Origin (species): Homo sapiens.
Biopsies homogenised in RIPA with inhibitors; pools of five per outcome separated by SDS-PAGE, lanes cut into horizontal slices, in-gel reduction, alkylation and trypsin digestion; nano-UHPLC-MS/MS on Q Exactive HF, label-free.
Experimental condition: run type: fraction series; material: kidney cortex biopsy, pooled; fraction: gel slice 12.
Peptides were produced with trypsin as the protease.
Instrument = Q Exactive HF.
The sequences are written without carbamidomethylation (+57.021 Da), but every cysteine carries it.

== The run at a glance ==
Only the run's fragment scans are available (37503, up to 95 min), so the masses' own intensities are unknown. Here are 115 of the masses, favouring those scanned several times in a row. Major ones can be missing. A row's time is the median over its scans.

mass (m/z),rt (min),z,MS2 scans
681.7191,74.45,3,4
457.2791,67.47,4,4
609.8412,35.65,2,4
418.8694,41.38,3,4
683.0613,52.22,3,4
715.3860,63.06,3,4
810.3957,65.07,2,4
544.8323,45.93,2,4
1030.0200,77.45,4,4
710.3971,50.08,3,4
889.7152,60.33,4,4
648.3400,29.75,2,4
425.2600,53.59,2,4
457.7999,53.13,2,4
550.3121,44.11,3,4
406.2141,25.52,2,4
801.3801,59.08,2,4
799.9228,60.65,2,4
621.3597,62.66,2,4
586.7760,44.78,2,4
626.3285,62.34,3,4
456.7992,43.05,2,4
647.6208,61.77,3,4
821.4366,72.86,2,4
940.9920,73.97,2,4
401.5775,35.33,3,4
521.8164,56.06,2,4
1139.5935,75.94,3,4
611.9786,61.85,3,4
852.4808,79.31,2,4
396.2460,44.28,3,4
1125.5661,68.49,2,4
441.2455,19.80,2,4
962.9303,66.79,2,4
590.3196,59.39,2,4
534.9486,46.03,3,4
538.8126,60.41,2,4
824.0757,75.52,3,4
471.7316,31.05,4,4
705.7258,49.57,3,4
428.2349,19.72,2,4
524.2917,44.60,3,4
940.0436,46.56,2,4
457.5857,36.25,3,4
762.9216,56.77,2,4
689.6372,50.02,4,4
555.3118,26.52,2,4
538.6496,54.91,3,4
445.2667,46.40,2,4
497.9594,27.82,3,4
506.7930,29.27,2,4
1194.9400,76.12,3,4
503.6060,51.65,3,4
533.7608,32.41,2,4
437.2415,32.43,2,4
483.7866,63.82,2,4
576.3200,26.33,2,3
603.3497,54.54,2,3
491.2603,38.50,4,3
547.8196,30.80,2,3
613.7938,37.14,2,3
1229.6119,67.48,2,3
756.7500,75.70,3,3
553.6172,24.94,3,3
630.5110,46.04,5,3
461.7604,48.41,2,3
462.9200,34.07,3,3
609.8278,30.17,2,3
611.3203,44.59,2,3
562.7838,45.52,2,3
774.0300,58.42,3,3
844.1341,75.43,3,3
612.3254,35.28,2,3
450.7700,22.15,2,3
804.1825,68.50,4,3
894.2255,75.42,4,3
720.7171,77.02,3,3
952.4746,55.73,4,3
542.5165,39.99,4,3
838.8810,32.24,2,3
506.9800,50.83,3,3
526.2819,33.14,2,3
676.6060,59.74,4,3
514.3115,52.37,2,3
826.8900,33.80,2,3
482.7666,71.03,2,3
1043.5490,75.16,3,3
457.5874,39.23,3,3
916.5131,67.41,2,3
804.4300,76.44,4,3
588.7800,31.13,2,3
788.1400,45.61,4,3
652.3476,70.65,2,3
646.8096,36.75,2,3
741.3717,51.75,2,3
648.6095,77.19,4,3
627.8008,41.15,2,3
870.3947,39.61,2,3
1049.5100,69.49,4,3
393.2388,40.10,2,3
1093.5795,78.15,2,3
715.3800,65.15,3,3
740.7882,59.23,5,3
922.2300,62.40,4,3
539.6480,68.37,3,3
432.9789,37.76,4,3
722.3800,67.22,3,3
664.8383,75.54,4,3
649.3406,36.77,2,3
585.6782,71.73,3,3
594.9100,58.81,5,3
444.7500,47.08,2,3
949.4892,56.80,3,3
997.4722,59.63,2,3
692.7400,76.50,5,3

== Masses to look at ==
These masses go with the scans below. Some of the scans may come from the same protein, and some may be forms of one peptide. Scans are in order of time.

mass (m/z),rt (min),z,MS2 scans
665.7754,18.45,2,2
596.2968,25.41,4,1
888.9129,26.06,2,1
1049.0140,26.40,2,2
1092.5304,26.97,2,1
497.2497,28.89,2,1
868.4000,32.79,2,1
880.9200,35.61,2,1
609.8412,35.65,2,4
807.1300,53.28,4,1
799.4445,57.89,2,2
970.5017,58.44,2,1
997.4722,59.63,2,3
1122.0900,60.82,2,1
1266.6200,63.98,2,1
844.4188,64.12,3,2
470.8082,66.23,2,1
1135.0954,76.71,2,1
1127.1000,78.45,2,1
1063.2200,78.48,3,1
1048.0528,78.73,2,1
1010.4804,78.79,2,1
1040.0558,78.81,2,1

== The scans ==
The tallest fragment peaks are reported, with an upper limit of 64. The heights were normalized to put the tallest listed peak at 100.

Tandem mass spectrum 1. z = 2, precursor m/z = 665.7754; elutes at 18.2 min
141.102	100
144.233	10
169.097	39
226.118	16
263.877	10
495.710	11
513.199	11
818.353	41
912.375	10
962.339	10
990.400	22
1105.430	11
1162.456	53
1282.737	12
Possible sequences:
1) [Delta:H(2)C(2)]-AAGDGDCGTTHSR (less likely)
From: Triokinase/FMN cyclase (TKFC, Q3LXA3), if the peptide is right
Interpreted peaks: a2 141.10; b2 169.10; b3 226.12; y9^2 495.71; b6 513.20; y7 818.35; y9 990.40; y10 1105.43; y11 1162.46

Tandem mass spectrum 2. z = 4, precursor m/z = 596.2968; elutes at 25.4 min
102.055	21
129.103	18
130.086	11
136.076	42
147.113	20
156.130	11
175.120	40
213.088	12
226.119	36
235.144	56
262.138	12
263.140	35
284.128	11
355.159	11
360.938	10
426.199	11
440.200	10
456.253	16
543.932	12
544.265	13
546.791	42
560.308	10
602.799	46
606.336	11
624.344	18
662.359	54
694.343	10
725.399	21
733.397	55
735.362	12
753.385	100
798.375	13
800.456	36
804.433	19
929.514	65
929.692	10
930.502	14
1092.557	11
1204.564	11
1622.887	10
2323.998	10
Possible sequences:
1) [Acetyl]-SRVAPAEPQEAPDSTAAGGSASKR (less likely)
From: Triokinase/FMN cyclase (TKFC, Q3LXA3), if the peptide is right
Interpreted peaks: a1 102.06; y1 175.12; EPQ internal 355.16; AEPQ internal 426.20; b4 456.25; y17^3 543.93; y17^3 isotope 544.27; y13^2 602.80; b6-H2O 606.34; b6 624.34; y7 662.36; y8 733.40; b7 753.39; y9 804.43

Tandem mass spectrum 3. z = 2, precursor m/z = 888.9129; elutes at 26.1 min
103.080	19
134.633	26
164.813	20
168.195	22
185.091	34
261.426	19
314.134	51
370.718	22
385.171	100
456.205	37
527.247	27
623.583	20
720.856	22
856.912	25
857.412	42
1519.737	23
Possible sequences:
1) [Delta:H(2)C(2)]-SAEAAAEATKNM[Oxidation]EAGAGR (about even)
From: Triokinase/FMN cyclase (TKFC, Q3LXA3), if the peptide is right
Interpreted peaks: b2 185.09; b3 314.13; b4 385.17; b5 456.21; b6 527.25; prec-CH4SO^2 856.91; prec-CH4SO^2 isotope 857.41

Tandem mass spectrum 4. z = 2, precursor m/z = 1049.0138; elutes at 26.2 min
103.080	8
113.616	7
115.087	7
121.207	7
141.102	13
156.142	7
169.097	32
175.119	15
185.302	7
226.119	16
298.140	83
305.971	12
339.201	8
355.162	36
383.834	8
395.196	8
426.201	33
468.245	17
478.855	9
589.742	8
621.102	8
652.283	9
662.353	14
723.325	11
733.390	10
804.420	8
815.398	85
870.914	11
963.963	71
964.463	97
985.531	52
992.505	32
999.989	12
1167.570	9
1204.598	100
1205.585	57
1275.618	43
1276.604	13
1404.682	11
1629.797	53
Possible sequences:
1) VAPAEPQEAPDSTAAGGSASKR (almost certain)
From: Triokinase/FMN cyclase (TKFC, Q3LXA3)
Interpreted peaks: AP-CO internal 141.10; AP internal 169.10; y1 175.12; PQ internal 226.12; PAE internal 298.14; b4 339.20; EPQ internal 355.16; b5 468.25; y7 662.35; y8 733.39; y9 804.42; y17^2 815.40; y18-H2O^2 870.91; y20^2 963.96; y20^2 isotope 964.46; y11 992.51; y13 1204.60; y14 1275.62; y15 1404.68; y17 1629.80

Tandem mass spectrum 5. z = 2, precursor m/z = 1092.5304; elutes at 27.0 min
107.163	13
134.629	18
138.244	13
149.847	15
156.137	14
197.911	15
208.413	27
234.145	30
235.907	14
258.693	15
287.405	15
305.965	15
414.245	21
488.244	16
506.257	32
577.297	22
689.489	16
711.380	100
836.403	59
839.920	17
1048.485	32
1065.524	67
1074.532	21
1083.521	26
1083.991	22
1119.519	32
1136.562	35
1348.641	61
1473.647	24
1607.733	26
Possible sequences:
1) SRVAPAEPQEAPDSTAAGGSASK (highly likely)
From: Triokinase/FMN cyclase (TKFC, Q3LXA3)
Interpreted peaks: y2 234.15; b4 414.25; y6-H2O 488.24; y6 506.26; y7 577.30; b7 711.38; y10 836.40; b17^2 839.92; y12 1048.49; b10 1065.52; prec-H2O^2 1083.52; y13 1119.52; b11 1136.56; b13 1348.64

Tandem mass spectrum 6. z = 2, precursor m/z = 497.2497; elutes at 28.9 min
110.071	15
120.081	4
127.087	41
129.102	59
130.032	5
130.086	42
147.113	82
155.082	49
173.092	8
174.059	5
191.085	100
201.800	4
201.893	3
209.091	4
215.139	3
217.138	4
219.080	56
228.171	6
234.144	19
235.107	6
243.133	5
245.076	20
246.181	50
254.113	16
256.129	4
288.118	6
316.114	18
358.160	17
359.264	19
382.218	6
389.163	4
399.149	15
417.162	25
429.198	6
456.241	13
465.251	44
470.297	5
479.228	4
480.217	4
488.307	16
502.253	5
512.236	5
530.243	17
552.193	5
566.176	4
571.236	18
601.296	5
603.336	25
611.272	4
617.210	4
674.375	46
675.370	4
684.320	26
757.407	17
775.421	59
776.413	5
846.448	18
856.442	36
Possible sequences:
1) M[Oxidation]ATADEIVK (almost certain)
From: Triokinase/FMN cyclase (TKFC, Q3LXA3)
Interpreted peaks: y1-H2O 129.10; y1-NH3 130.09; y1 147.11; b2-CH4SO 155.08; AT internal 173.09; a2 191.09; EI-CO internal 215.14; b2 219.08; y2-H2O 228.17; EI internal 243.13; DE internal 245.08; y2 246.18; b3-CH4SO 256.13; TAD internal 288.12; ADE internal 316.11; DEI internal 358.16; y3 359.26; TADE internal 417.16; ADEI internal 429.20; prec-CH4SO^2 465.25; y4-H2O 470.30; y4 488.31; b6-CH4SO 571.24; y5 603.34; y6 674.38; b7-CH4SO 684.32; y7-H2O 757.41; y7 775.42; y8 846.45

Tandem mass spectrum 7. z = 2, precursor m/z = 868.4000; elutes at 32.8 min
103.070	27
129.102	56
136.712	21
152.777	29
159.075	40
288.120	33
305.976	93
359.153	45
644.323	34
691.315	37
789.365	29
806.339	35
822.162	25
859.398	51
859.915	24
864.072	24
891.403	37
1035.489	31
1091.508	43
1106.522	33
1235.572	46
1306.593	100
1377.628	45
Possible sequences:
1) SAEAAAEATKN[Deamidated]MEAGAGR (almost certain)
From: Triokinase/FMN cyclase (TKFC, Q3LXA3)
Interpreted peaks: b2 159.08; b3 288.12; b4 359.15; y7 691.32; y16^2 789.37; y8 806.34; prec-H2O^2 859.40; y10 1035.49; y11 1106.52; y12 1235.57; y13 1306.59; y14 1377.63

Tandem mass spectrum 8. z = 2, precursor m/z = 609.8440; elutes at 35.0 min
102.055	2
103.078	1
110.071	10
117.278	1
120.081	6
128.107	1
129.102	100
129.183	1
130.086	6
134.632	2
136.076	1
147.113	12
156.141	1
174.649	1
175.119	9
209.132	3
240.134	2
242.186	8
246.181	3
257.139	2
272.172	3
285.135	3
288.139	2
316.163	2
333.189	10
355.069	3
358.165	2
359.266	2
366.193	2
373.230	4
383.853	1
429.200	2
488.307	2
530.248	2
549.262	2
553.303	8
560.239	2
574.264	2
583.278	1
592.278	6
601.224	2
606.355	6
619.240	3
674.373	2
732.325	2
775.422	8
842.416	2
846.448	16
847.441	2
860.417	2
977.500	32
Against scan 6, the neutral mass is about 225.19 Da heavier. The peaks in common include scan 6's y1, y2, y3, y4, y6, y7 and y8.
Possible sequences:
1) IKMATADEIVK (almost certain)
From: Triokinase/FMN cyclase (TKFC, Q3LXA3)
Interpreted peaks: Imm-E 102.06; y1-H2O 129.10; y1-NH3 130.09; y1 147.11; b2 242.19; y2 246.18; y3 359.27; b7^2 366.19; b3 373.23; ADEI internal 429.20; y4 488.31; y10^2 553.30; y6 674.37; y7 775.42; b8-H2O 842.42; y8 846.45; b8 860.42; y9 977.50

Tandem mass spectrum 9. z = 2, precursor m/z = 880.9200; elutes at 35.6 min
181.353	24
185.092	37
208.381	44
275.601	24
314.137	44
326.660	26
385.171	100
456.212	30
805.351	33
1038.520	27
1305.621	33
Possible sequences:
1) [Delta:H(2)C(2)]-SAEAAAEATKNMEAGAGR (about even)
From: Triokinase/FMN cyclase (TKFC, Q3LXA3), if the peptide is right
Interpreted peaks: b2 185.09; b3 314.14; b4 385.17; b5 456.21; y8 805.35; y13 1305.62

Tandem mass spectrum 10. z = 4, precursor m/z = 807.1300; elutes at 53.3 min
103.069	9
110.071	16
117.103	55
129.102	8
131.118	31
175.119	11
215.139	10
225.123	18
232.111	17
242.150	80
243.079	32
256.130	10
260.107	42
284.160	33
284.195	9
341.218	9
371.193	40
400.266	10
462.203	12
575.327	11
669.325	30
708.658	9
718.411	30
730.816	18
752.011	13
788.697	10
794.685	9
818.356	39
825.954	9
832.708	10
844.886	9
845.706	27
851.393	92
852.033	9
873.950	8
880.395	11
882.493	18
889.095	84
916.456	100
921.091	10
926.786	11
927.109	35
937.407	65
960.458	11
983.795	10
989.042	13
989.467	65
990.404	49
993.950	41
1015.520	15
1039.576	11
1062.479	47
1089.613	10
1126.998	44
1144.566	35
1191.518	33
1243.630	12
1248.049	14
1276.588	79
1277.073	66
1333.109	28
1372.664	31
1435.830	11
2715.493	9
Possible sequences:
1) VCSTLLGLEEHLNALDRAAGDGDCGTTHSR (almost certain)
From: Triokinase/FMN cyclase (TKFC, Q3LXA3)
Interpreted peaks: Imm-H 110.07; y1 175.12; TL internal 215.14; a2 232.11; b2 260.11; LLG internal 284.20; CSTL internal 462.20; y20^3 708.66; y14^2 730.82; y22^3 794.69; y7 818.36; y16^2 844.89; y24^3 851.39; y17^2 880.40; y25^3 889.10; y26^3 926.79; y18^2 937.41; y27^3 960.46; y28^3 989.47; y9 990.40; y19^2 993.95; y20^2 1062.48; y21^2 1127.00; y22^2 1191.52; y23^2 1248.05; y24^2 1276.59; y25^2 1333.11

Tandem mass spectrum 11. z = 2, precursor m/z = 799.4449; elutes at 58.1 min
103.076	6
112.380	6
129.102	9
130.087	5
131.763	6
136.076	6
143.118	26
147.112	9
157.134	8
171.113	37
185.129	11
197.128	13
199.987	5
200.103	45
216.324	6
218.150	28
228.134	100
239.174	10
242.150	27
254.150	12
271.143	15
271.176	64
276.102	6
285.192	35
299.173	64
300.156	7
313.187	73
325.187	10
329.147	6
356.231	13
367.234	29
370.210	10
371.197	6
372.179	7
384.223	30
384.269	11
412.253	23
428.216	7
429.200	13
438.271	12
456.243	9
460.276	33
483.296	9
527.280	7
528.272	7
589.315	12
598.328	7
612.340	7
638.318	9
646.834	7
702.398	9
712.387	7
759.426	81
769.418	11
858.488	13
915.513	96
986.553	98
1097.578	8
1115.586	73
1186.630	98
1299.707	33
Possible sequences:
1) VAGALAEAGVGLEEIAK (almost certain)
From: Triokinase/FMN cyclase (TKFC, Q3LXA3)
Interpreted peaks: y1-H2O 129.10; y1-NH3 130.09; a2 143.12; y1 147.11; AL-CO internal 157.13; b2 171.11; AL internal 185.13; AGA internal 200.10; y2 218.15; b3 228.13; GAL internal 242.15; a4 271.18; b4 299.17; GLE internal 300.16; AGAL internal 313.19; AEAG internal 329.15; LEE internal 372.18; b5 412.25; GLEE internal 429.20; y4 460.28; b6 483.30; y5 589.32; b7 612.34; y6 702.40; y7 759.43; y8 858.49; y9 915.51; y10 986.55; y11-H2O 1097.58; y11 1115.59; y12 1186.63; y13 1299.71

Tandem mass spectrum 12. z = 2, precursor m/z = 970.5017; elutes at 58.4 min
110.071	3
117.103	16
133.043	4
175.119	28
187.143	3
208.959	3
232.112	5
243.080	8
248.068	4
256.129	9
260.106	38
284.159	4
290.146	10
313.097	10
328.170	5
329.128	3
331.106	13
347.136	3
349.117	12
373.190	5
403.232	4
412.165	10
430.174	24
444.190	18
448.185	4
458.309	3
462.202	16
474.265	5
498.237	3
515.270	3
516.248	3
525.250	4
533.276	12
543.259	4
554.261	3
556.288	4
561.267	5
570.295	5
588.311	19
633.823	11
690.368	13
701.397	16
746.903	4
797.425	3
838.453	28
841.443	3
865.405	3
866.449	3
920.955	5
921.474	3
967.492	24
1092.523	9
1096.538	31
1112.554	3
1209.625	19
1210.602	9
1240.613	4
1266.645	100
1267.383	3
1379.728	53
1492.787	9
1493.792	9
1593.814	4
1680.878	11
Compared with scan 10, the neutral mass is about 1285.50 Da lighter. Shared peaks include that scan's b2 and y1. Moved by the same mass, divided by the ion's charge: scan 10's y24^2 to 633.82 (y11^2 here), y25^2 to 690.37 (y12^2 here).
Possible sequences:
1) VCSTLLGLEEHLNALDR (almost certain)
From: Triokinase/FMN cyclase (TKFC, Q3LXA3)
Interpreted peaks: Imm-H 110.07; Imm-C(cam) 133.04; y1 175.12; a2 232.11; CS internal 248.07; b2 260.11; y2 290.15; b3-H2O 329.13; CST-H2O internal 331.11; b3 347.14; CST internal 349.12; y3 403.23; b4-H2O 430.17; b4 448.19; CSTL internal 462.20; y4 474.27; a5 533.28; b5-H2O 543.26; b5 561.27; y5-H2O 570.30; y5 588.31; y11^2 633.82; y12^2 690.37; y6 701.40; y13^2 746.90; y14^2 797.43; y7 838.45; y16^2 920.96; y8 967.49; y9 1096.54; y10 1209.63; y11 1266.65; y12 1379.73; y13 1492.79; y13 isotope 1493.79; y15 1680.88

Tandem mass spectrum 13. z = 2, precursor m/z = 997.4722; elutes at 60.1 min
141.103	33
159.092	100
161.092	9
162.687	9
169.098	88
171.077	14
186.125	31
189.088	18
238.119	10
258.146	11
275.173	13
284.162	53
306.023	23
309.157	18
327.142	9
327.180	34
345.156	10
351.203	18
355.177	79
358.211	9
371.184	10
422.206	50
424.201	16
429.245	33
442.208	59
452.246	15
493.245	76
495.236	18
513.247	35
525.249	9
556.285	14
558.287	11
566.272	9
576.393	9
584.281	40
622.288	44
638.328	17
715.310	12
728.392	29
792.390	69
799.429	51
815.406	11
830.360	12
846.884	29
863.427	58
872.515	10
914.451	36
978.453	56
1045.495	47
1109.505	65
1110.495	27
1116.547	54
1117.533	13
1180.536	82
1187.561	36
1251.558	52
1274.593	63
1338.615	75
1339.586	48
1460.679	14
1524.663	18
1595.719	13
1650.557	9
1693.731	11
Possible sequences:
1) TSLPAWSAAMDAGLEAM[Oxidation]QK (almost certain)
From: Triokinase/FMN cyclase (TKFC, Q3LXA3)
Interpreted peaks: PA-CO internal 141.10; Imm-W 159.09; a2 161.09; PA internal 169.10; b2-H2O 171.08; b2 189.09; y2-NH3 258.15; y2 275.17; b3-H2O 284.16; AWS internal 345.16; PAW internal 355.18; y3-CH4SO 358.21; y3 422.21; y4-CH4SO 429.25; PAWS internal 442.21; b5-H2O 452.25; y4 493.25; PAWSA internal 513.25; y5-CH4SO 558.29; PAWSAA internal 584.28; y5 622.29; b6-H2O 638.33; y7-CH4SO 728.39; y7 792.39; y8-CH4SO 799.43; y16^2 846.88; y8 863.43; y9 978.45; y10-CH4SO 1045.50; y10 1109.51; y11 1180.54; y12 1251.56; y13 1338.62; y14-CH4SO 1460.68; y14 1524.66; y15 1595.72

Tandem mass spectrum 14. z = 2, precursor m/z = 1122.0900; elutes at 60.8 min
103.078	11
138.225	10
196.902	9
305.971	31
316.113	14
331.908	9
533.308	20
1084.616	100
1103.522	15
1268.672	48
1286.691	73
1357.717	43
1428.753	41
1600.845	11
Possible sequences:
1) LIDAETTAAAW[Oxidation]PNVAAVSITGR (about even)
From: Triokinase/FMN cyclase (TKFC, Q3LXA3), if the peptide is right
Interpreted peaks: DAE internal 316.11; y5 533.31; y11 1084.62; y12-H2O 1268.67; y12 1286.69; y13 1357.72; y14 1428.75; y16 1600.85

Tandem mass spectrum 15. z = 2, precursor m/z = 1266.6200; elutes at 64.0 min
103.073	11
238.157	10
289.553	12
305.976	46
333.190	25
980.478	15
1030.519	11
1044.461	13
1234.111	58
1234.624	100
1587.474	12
Possible sequences:
1) AAPGDRTM[Oxidation]LDSLWAAGQELQAWK selected as M+1 (about even)
2) AAP[Oxidation]GDRTMLDSLWAAGQELQAWK selected as M+1 (less likely)
The doubt is over which residue is modified.
From: Triokinase/FMN cyclase (TKFC, Q3LXA3), if the peptide is right
Interpreted peaks, taking the likeliest candidate: y2 333.19; b10-CH4SO 980.48; y9 1030.52; b10 1044.46

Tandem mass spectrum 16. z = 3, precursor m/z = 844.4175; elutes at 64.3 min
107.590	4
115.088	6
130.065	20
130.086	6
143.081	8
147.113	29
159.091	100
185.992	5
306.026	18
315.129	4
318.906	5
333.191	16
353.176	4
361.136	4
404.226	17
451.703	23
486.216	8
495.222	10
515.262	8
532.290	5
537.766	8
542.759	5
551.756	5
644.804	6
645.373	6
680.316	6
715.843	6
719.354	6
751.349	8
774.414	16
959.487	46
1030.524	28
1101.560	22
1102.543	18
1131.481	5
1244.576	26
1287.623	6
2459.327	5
Possible sequences:
1) AAPGDRTM[Oxidation]LDSLWAAGQELQAWK (almost certain)
From: Triokinase/FMN cyclase (TKFC, Q3LXA3)
Interpreted peaks: a2 115.09; y1-NH3 130.09; b2 143.08; y1 147.11; Imm-W 159.09; GQE internal 315.13; y2 333.19; y3 404.23; y4-NH3 515.26; y4 532.29; y5 645.37; b13^2 715.84; b14^2 751.35; y6 774.41; y8 959.49; y9 1030.52; y10 1101.56; b11 1131.48; b12 1244.58; y11 1287.62

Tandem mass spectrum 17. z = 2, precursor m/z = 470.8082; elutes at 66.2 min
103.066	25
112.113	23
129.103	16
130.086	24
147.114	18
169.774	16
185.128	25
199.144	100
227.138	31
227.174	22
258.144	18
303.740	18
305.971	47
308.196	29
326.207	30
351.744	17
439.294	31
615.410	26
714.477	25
Possible sequences:
1) [Delta:H(2)C(2)]-LSVLLLEK (highly likely)
From: Triokinase/FMN cyclase (TKFC, Q3LXA3)
Interpreted peaks: a1 112.11; y1-H2O 129.10; y1-NH3 130.09; y1 147.11; a2 199.14; b2 227.14; y2-H2O 258.14; b3-H2O 308.20; b3 326.21; b4 439.29; y5 615.41; y6 714.48

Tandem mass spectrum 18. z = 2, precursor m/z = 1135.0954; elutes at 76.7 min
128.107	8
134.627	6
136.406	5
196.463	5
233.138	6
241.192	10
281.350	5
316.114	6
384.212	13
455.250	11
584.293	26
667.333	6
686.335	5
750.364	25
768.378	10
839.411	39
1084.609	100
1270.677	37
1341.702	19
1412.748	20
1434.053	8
Possible sequences:
1) [Acetyl]-LIDAETTAAAWPNVAAVSITGR (about even)
From: Triokinase/FMN cyclase (TKFC, Q3LXA3), if the peptide is right
Interpreted peaks: a1 128.11; a2 241.19; DAE internal 316.11; b3 384.21; b4 455.25; b5 584.29; b6-H2O 667.33; b7-H2O 768.38; b8-H2O 839.41; y11 1084.61; y12 1270.68; y13 1341.70; y14 1412.75

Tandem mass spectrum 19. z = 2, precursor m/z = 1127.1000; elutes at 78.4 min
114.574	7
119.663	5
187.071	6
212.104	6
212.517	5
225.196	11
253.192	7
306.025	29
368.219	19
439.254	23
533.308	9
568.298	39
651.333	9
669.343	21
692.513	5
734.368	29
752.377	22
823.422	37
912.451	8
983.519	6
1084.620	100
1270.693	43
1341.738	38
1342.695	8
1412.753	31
Possible sequences:
1) [Delta:H(2)C(2)]-LIDAETTAAAWPNVAAVSITGR (about even)
From: Triokinase/FMN cyclase (TKFC, Q3LXA3), if the peptide is right
Interpreted peaks: DA internal 187.07; PN internal 212.10; a2 225.20; b2 253.19; b3 368.22; b4 439.25; y5 533.31; b5 568.30; b6-H2O 651.33; b6 669.34; b7-H2O 752.38; b8-H2O 823.42; b9 912.45; b10 983.52; y11 1084.62; y12 1270.69; y13 1341.74; y14 1412.75

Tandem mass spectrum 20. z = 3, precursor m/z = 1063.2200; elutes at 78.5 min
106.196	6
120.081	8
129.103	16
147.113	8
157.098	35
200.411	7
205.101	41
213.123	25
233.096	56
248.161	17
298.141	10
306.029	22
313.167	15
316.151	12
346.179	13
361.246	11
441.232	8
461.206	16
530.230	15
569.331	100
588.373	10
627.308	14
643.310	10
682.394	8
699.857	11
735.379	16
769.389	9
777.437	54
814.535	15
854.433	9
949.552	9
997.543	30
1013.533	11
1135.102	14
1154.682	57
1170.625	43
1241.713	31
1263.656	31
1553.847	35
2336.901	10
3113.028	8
Possible sequences:
1) TMLDSLWAAGQELQAW[Oxidation]KSPGADLLQVLTK selected as M+1 (highly likely)
From: Triokinase/FMN cyclase (TKFC, Q3LXA3)
Interpreted peaks: y1-H2O 129.10; y1 147.11; a2 205.10; b2 233.10; y2 248.16; LDS-H2O internal 298.14; LDS internal 316.15; b3 346.18; y3 361.25; b4 461.21; b5-H2O 530.23; y11-NH3^2 569.33; y5 588.37; b6-H2O 643.31; y14-H2O^2 777.44; y7 814.54; y21^2 1135.10; y11 1154.68; y22^2 1170.63; y12 1241.71; y23^2 1263.66

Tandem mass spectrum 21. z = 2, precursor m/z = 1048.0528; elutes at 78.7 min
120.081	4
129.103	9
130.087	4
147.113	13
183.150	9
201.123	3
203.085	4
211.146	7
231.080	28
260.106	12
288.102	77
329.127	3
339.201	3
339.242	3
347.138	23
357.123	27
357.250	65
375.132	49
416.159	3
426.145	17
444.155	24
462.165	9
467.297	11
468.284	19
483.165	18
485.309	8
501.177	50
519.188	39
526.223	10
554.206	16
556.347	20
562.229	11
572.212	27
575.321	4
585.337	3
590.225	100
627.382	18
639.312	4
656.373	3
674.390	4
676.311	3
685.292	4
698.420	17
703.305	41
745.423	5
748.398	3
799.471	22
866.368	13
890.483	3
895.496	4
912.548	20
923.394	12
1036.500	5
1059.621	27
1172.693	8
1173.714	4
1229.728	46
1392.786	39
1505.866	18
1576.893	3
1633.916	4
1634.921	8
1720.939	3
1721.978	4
Possible sequences:
1) [Delta:H(2)C(2)]-M[Oxidation]GGSSGALYGLFLTAAAQPLK (highly likely)
From: Triokinase/FMN cyclase (TKFC, Q3LXA3)
Interpreted peaks: Imm-F 120.08; y1-H2O 129.10; y1-NH3 130.09; y1 147.11; PL-CO internal 183.15; a2 203.09; PL internal 211.15; b2 231.08; a3 260.11; b3 288.10; QPL internal 339.20; y3-H2O 339.24; a4 347.14; b4-H2O 357.12; y3 357.25; b4 375.13; b5-H2O 444.16; b5 462.17; y4-H2O 467.30; y4-NH3 468.28; y4 485.31; b6-H2O 501.18; b6 519.19; b7-CH4SO 526.22; y5 556.35; a7 562.23; b7-H2O 572.21; b7 590.23; y6 627.38; b8-CH4SO 639.31; b8-H2O 685.29; y7 698.42; b8 703.31; y8 799.47; b9 866.37; y18-H2O^2 895.50; y9 912.55; b10 923.39; y10 1059.62; y11 1172.69; y12 1229.73; y13 1392.79; y14 1505.87; y15 1576.89; y16 1633.92

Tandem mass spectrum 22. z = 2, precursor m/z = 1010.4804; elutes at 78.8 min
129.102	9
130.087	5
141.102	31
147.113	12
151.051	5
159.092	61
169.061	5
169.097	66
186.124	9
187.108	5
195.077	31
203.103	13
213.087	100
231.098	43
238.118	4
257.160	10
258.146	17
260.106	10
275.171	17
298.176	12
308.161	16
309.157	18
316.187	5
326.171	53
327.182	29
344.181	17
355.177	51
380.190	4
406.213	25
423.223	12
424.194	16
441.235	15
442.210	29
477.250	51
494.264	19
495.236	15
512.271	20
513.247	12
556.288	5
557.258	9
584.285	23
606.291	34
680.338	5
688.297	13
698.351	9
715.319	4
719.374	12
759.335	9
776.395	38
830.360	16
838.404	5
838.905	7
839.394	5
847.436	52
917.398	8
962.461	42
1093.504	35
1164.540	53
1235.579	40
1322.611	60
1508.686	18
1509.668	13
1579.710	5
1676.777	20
Possible sequences:
1) [Acetyl]-TSLPAWSAAMDAGLEAMQK (more likely than not)
From: Triokinase/FMN cyclase (TKFC, Q3LXA3), if the peptide is right
Interpreted peaks: y1-H2O 129.10; y1-NH3 130.09; PA-CO internal 141.10; y1 147.11; Imm-W 159.09; PA internal 169.10; a2 203.10; b2-H2O 213.09; b2 231.10; y2-H2O 257.16; y2-NH3 258.15; MQ internal 260.11; y2 275.17; SLP internal 298.18; a3 316.19; b3-H2O 326.17; b3 344.18; PAW internal 355.18; y3 406.21; b4-H2O 423.22; b4 441.24; PAWS internal 442.21; y4 477.25; b5-H2O 494.26; b5 512.27; PAWSA internal 513.25; PAWSAA internal 584.29; y5 606.29; b6-H2O 680.34; b6 698.35; y6 719.37; y7 776.40; b8-H2O 838.40; y8 847.44; y9 962.46; y10 1093.50; y11 1164.54; y12 1235.58; y13 1322.61; y14 1508.69; y15 1579.71; y16 1676.78

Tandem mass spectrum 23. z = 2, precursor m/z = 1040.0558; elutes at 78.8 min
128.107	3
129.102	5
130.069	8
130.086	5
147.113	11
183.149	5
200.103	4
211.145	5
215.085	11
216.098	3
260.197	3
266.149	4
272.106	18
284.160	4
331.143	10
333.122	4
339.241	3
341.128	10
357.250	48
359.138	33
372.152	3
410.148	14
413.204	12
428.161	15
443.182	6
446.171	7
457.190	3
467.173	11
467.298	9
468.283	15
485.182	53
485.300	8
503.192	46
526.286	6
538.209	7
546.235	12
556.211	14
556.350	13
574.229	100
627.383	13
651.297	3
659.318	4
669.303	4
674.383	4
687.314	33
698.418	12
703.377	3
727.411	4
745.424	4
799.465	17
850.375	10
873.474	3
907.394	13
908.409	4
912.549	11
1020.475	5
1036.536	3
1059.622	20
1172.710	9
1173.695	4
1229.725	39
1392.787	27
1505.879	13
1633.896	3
Compared with scan 21, this peptide measures about 15.99 Da lighter. Shared peaks include that scan's y7, y8, y9, y10, y11, y12, y13 and y14. Shifted by that mass: that scan's b2 to 215.09, b3 to 272.11, b4 to 359.14, b5 to 446.17, b6 to 503.19.
Possible sequences:
1) [Delta:H(2)C(2)]-MGGSSGALYGLFLTAAAQPLK (highly likely)
From: Triokinase/FMN cyclase (TKFC, Q3LXA3)
Interpreted peaks: y1-H2O 129.10; a1 130.07; y1-NH3 130.09; y1 147.11; PL-CO internal 183.15; AQ internal 200.10; PL internal 211.15; b2 215.09; SGA internal 216.10; y2 260.20; b3 272.11; a4 331.14; y3-H2O 339.24; b4-H2O 341.13; y3 357.25; b4 359.14; b5-H2O 428.16; b5 446.17; y4-H2O 467.30; y4-NH3 468.28; b6-H2O 485.18; b6 503.19; a7 546.24; y5 556.35; b7 574.23; y6 627.38; a8 659.32; b8-H2O 669.30; b8 687.31; y7 698.42; y8 799.47; b9 850.38; b10 907.39; y9 912.55; b11 1020.48; y10 1059.62; y11 1172.71; y12 1229.73; y13 1392.79; y14 1505.88

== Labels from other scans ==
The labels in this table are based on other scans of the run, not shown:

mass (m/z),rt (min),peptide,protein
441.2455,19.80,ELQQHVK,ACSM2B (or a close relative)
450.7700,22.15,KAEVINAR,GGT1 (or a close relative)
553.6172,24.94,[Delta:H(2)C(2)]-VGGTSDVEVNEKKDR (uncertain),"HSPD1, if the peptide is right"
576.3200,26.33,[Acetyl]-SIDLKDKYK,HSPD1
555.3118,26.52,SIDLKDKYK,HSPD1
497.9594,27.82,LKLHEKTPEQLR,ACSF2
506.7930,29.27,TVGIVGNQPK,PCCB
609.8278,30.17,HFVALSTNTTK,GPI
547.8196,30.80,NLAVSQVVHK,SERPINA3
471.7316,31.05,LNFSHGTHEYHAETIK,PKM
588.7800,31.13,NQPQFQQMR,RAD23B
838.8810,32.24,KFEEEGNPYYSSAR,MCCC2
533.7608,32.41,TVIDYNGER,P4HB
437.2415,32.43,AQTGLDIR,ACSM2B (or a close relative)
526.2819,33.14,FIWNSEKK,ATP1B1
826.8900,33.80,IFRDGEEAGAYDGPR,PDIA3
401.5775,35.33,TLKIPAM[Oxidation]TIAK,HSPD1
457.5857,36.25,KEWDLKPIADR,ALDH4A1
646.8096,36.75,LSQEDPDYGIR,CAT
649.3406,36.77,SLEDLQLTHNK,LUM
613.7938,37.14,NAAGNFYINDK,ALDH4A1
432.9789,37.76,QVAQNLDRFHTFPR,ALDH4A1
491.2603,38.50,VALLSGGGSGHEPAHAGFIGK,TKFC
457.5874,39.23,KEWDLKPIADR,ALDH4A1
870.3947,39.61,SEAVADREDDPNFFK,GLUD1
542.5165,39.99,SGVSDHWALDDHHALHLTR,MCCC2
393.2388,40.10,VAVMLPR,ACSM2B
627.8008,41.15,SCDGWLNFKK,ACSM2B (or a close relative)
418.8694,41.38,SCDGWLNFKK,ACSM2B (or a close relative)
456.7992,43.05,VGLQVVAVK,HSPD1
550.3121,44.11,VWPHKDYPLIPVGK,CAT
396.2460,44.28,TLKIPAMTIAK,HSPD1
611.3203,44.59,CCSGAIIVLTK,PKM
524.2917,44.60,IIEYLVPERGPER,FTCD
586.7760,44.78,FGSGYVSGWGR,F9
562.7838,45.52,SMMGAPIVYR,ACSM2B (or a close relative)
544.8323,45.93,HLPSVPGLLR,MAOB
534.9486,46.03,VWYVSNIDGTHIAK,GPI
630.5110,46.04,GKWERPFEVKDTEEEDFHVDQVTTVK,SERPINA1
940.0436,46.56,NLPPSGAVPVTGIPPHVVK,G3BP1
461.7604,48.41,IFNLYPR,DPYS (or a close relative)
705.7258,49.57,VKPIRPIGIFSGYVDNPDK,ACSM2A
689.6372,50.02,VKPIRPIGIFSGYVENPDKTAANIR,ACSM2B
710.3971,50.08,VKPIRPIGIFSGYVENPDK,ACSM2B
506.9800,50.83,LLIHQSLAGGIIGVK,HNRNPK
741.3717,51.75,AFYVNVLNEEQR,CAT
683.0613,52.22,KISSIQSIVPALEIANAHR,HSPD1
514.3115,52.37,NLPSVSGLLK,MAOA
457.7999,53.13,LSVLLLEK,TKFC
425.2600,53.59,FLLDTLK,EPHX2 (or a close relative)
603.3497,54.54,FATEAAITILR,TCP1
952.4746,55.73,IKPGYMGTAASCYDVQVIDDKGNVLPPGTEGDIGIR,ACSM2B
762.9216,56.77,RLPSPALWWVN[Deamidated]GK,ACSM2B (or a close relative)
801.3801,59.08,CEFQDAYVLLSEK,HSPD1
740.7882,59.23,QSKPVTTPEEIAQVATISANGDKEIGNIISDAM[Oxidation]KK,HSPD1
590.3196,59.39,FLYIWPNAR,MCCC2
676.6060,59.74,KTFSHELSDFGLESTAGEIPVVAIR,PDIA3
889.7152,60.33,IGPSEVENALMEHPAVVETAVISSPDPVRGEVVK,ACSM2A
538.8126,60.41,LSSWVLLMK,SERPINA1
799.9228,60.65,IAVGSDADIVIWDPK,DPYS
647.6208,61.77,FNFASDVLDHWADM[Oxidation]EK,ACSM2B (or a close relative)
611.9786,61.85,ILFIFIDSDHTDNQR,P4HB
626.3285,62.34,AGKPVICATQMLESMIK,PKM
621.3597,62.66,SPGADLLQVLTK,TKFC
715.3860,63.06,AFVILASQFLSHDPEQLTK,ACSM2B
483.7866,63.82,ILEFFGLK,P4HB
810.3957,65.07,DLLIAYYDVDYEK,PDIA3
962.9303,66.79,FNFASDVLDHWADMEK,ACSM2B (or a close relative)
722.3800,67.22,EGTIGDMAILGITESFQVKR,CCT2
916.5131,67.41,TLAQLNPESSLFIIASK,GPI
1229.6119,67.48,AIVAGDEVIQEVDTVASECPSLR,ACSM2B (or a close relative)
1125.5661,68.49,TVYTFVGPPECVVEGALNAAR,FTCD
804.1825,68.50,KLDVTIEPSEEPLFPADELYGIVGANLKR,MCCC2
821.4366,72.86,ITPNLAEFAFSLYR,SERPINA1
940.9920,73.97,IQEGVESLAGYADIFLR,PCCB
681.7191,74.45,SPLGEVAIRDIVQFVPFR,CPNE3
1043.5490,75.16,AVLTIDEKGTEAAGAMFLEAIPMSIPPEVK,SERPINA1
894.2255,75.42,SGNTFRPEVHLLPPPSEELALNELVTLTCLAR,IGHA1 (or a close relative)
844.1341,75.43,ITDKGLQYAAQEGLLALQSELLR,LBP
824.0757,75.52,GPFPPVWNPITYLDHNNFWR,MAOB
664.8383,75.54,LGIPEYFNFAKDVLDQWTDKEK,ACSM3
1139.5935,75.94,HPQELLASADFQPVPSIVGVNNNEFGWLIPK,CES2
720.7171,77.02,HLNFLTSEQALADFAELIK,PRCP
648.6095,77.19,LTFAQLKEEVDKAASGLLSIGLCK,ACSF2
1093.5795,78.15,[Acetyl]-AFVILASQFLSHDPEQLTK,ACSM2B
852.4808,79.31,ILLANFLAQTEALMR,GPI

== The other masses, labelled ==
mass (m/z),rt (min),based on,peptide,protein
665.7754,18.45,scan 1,[Delta:H(2)C(2)]-AAGDGDCGTTHSR (only a guess),"TKFC, if the peptide is right"
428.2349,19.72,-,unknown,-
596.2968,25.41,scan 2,[Acetyl]-SRVAPAEPQEAPDSTAAGGSASKR (only a guess),"TKFC, if the peptide is right"
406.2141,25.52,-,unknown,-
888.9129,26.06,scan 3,[Delta:H(2)C(2)]-SAEAAAEATKNM[Oxidation]EAGAGR (only a guess),"TKFC, if the peptide is right"
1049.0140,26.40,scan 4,VAPAEPQEAPDSTAAGGSASKR,TKFC
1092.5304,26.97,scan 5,SRVAPAEPQEAPDSTAAGGSASK,TKFC
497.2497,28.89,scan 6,M[Oxidation]ATADEIVK,TKFC
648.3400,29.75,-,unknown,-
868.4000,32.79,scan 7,SAEAAAEATKN[Deamidated]MEAGAGR,TKFC
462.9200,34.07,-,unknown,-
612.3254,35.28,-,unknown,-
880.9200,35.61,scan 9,[Delta:H(2)C(2)]-SAEAAAEATKNMEAGAGR (only a guess),"TKFC, if the peptide is right"
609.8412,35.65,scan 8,IKMATADEIVK,TKFC
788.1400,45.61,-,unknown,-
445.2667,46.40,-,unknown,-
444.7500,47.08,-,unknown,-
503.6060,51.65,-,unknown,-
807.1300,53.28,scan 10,VCSTLLGLEEHLNALDRAAGDGDCGTTHSR,TKFC
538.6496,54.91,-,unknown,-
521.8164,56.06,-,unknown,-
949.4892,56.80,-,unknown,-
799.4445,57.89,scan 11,VAGALAEAGVGLEEIAK,TKFC
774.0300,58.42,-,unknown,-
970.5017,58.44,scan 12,VCSTLLGLEEHLNALDR,TKFC
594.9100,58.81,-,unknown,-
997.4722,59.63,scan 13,TSLPAWSAAMDAGLEAM[Oxidation]QK,TKFC
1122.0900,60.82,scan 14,LIDAETTAAAW[Oxidation]PNVAAVSITGR (only a guess),"TKFC, if the peptide is right"
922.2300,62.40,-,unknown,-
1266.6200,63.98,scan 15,AAPGDRTM[Oxidation]LDSLWAAGQELQAWK selected as M+1 (only a guess),"TKFC, if the peptide is right"
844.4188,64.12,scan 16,AAPGDRTM[Oxidation]LDSLWAAGQELQAWK,TKFC
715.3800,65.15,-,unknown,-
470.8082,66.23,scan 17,[Delta:H(2)C(2)]-LSVLLLEK,TKFC
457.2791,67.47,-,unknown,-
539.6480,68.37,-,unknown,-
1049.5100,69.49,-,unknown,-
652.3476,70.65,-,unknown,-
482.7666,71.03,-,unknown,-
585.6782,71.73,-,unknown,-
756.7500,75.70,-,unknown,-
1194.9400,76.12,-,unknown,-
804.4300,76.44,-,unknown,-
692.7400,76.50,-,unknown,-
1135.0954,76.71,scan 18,[Acetyl]-LIDAETTAAAWPNVAAVSITGR (only a guess),"TKFC, if the peptide is right"
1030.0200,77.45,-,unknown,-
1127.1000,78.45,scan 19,[Delta:H(2)C(2)]-LIDAETTAAAWPNVAAVSITGR (only a guess),"TKFC, if the peptide is right"
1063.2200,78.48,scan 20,TMLDSLWAAGQELQAW[Oxidation]KSPGADLLQVLTK selected as M+1,TKFC
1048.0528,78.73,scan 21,[Delta:H(2)C(2)]-M[Oxidation]GGSSGALYGLFLTAAAQPLK,TKFC
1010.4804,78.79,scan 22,[Acetyl]-TSLPAWSAAMDAGLEAMQK (uncertain),"TKFC, if the peptide is right"
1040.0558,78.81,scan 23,[Delta:H(2)C(2)]-MGGSSGALYGLFLTAAAQPLK,TKFC

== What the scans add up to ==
- Scans 4, 5, 6, 7, 8, 10, 11, 12, 13, 16, 17, 20, 21 and 23: 13 peptides of Triokinase/FMN cyclase (TKFC, Q3LXA3). These scans cover residues 163-179, 229-239, 350-373, 381-410, 435-463, 466-484, 488-522 and 526-543 of its 575 residues. Scans 1, 2, 3, 9, 14, 15, 18, 19 and 22 may belong here too.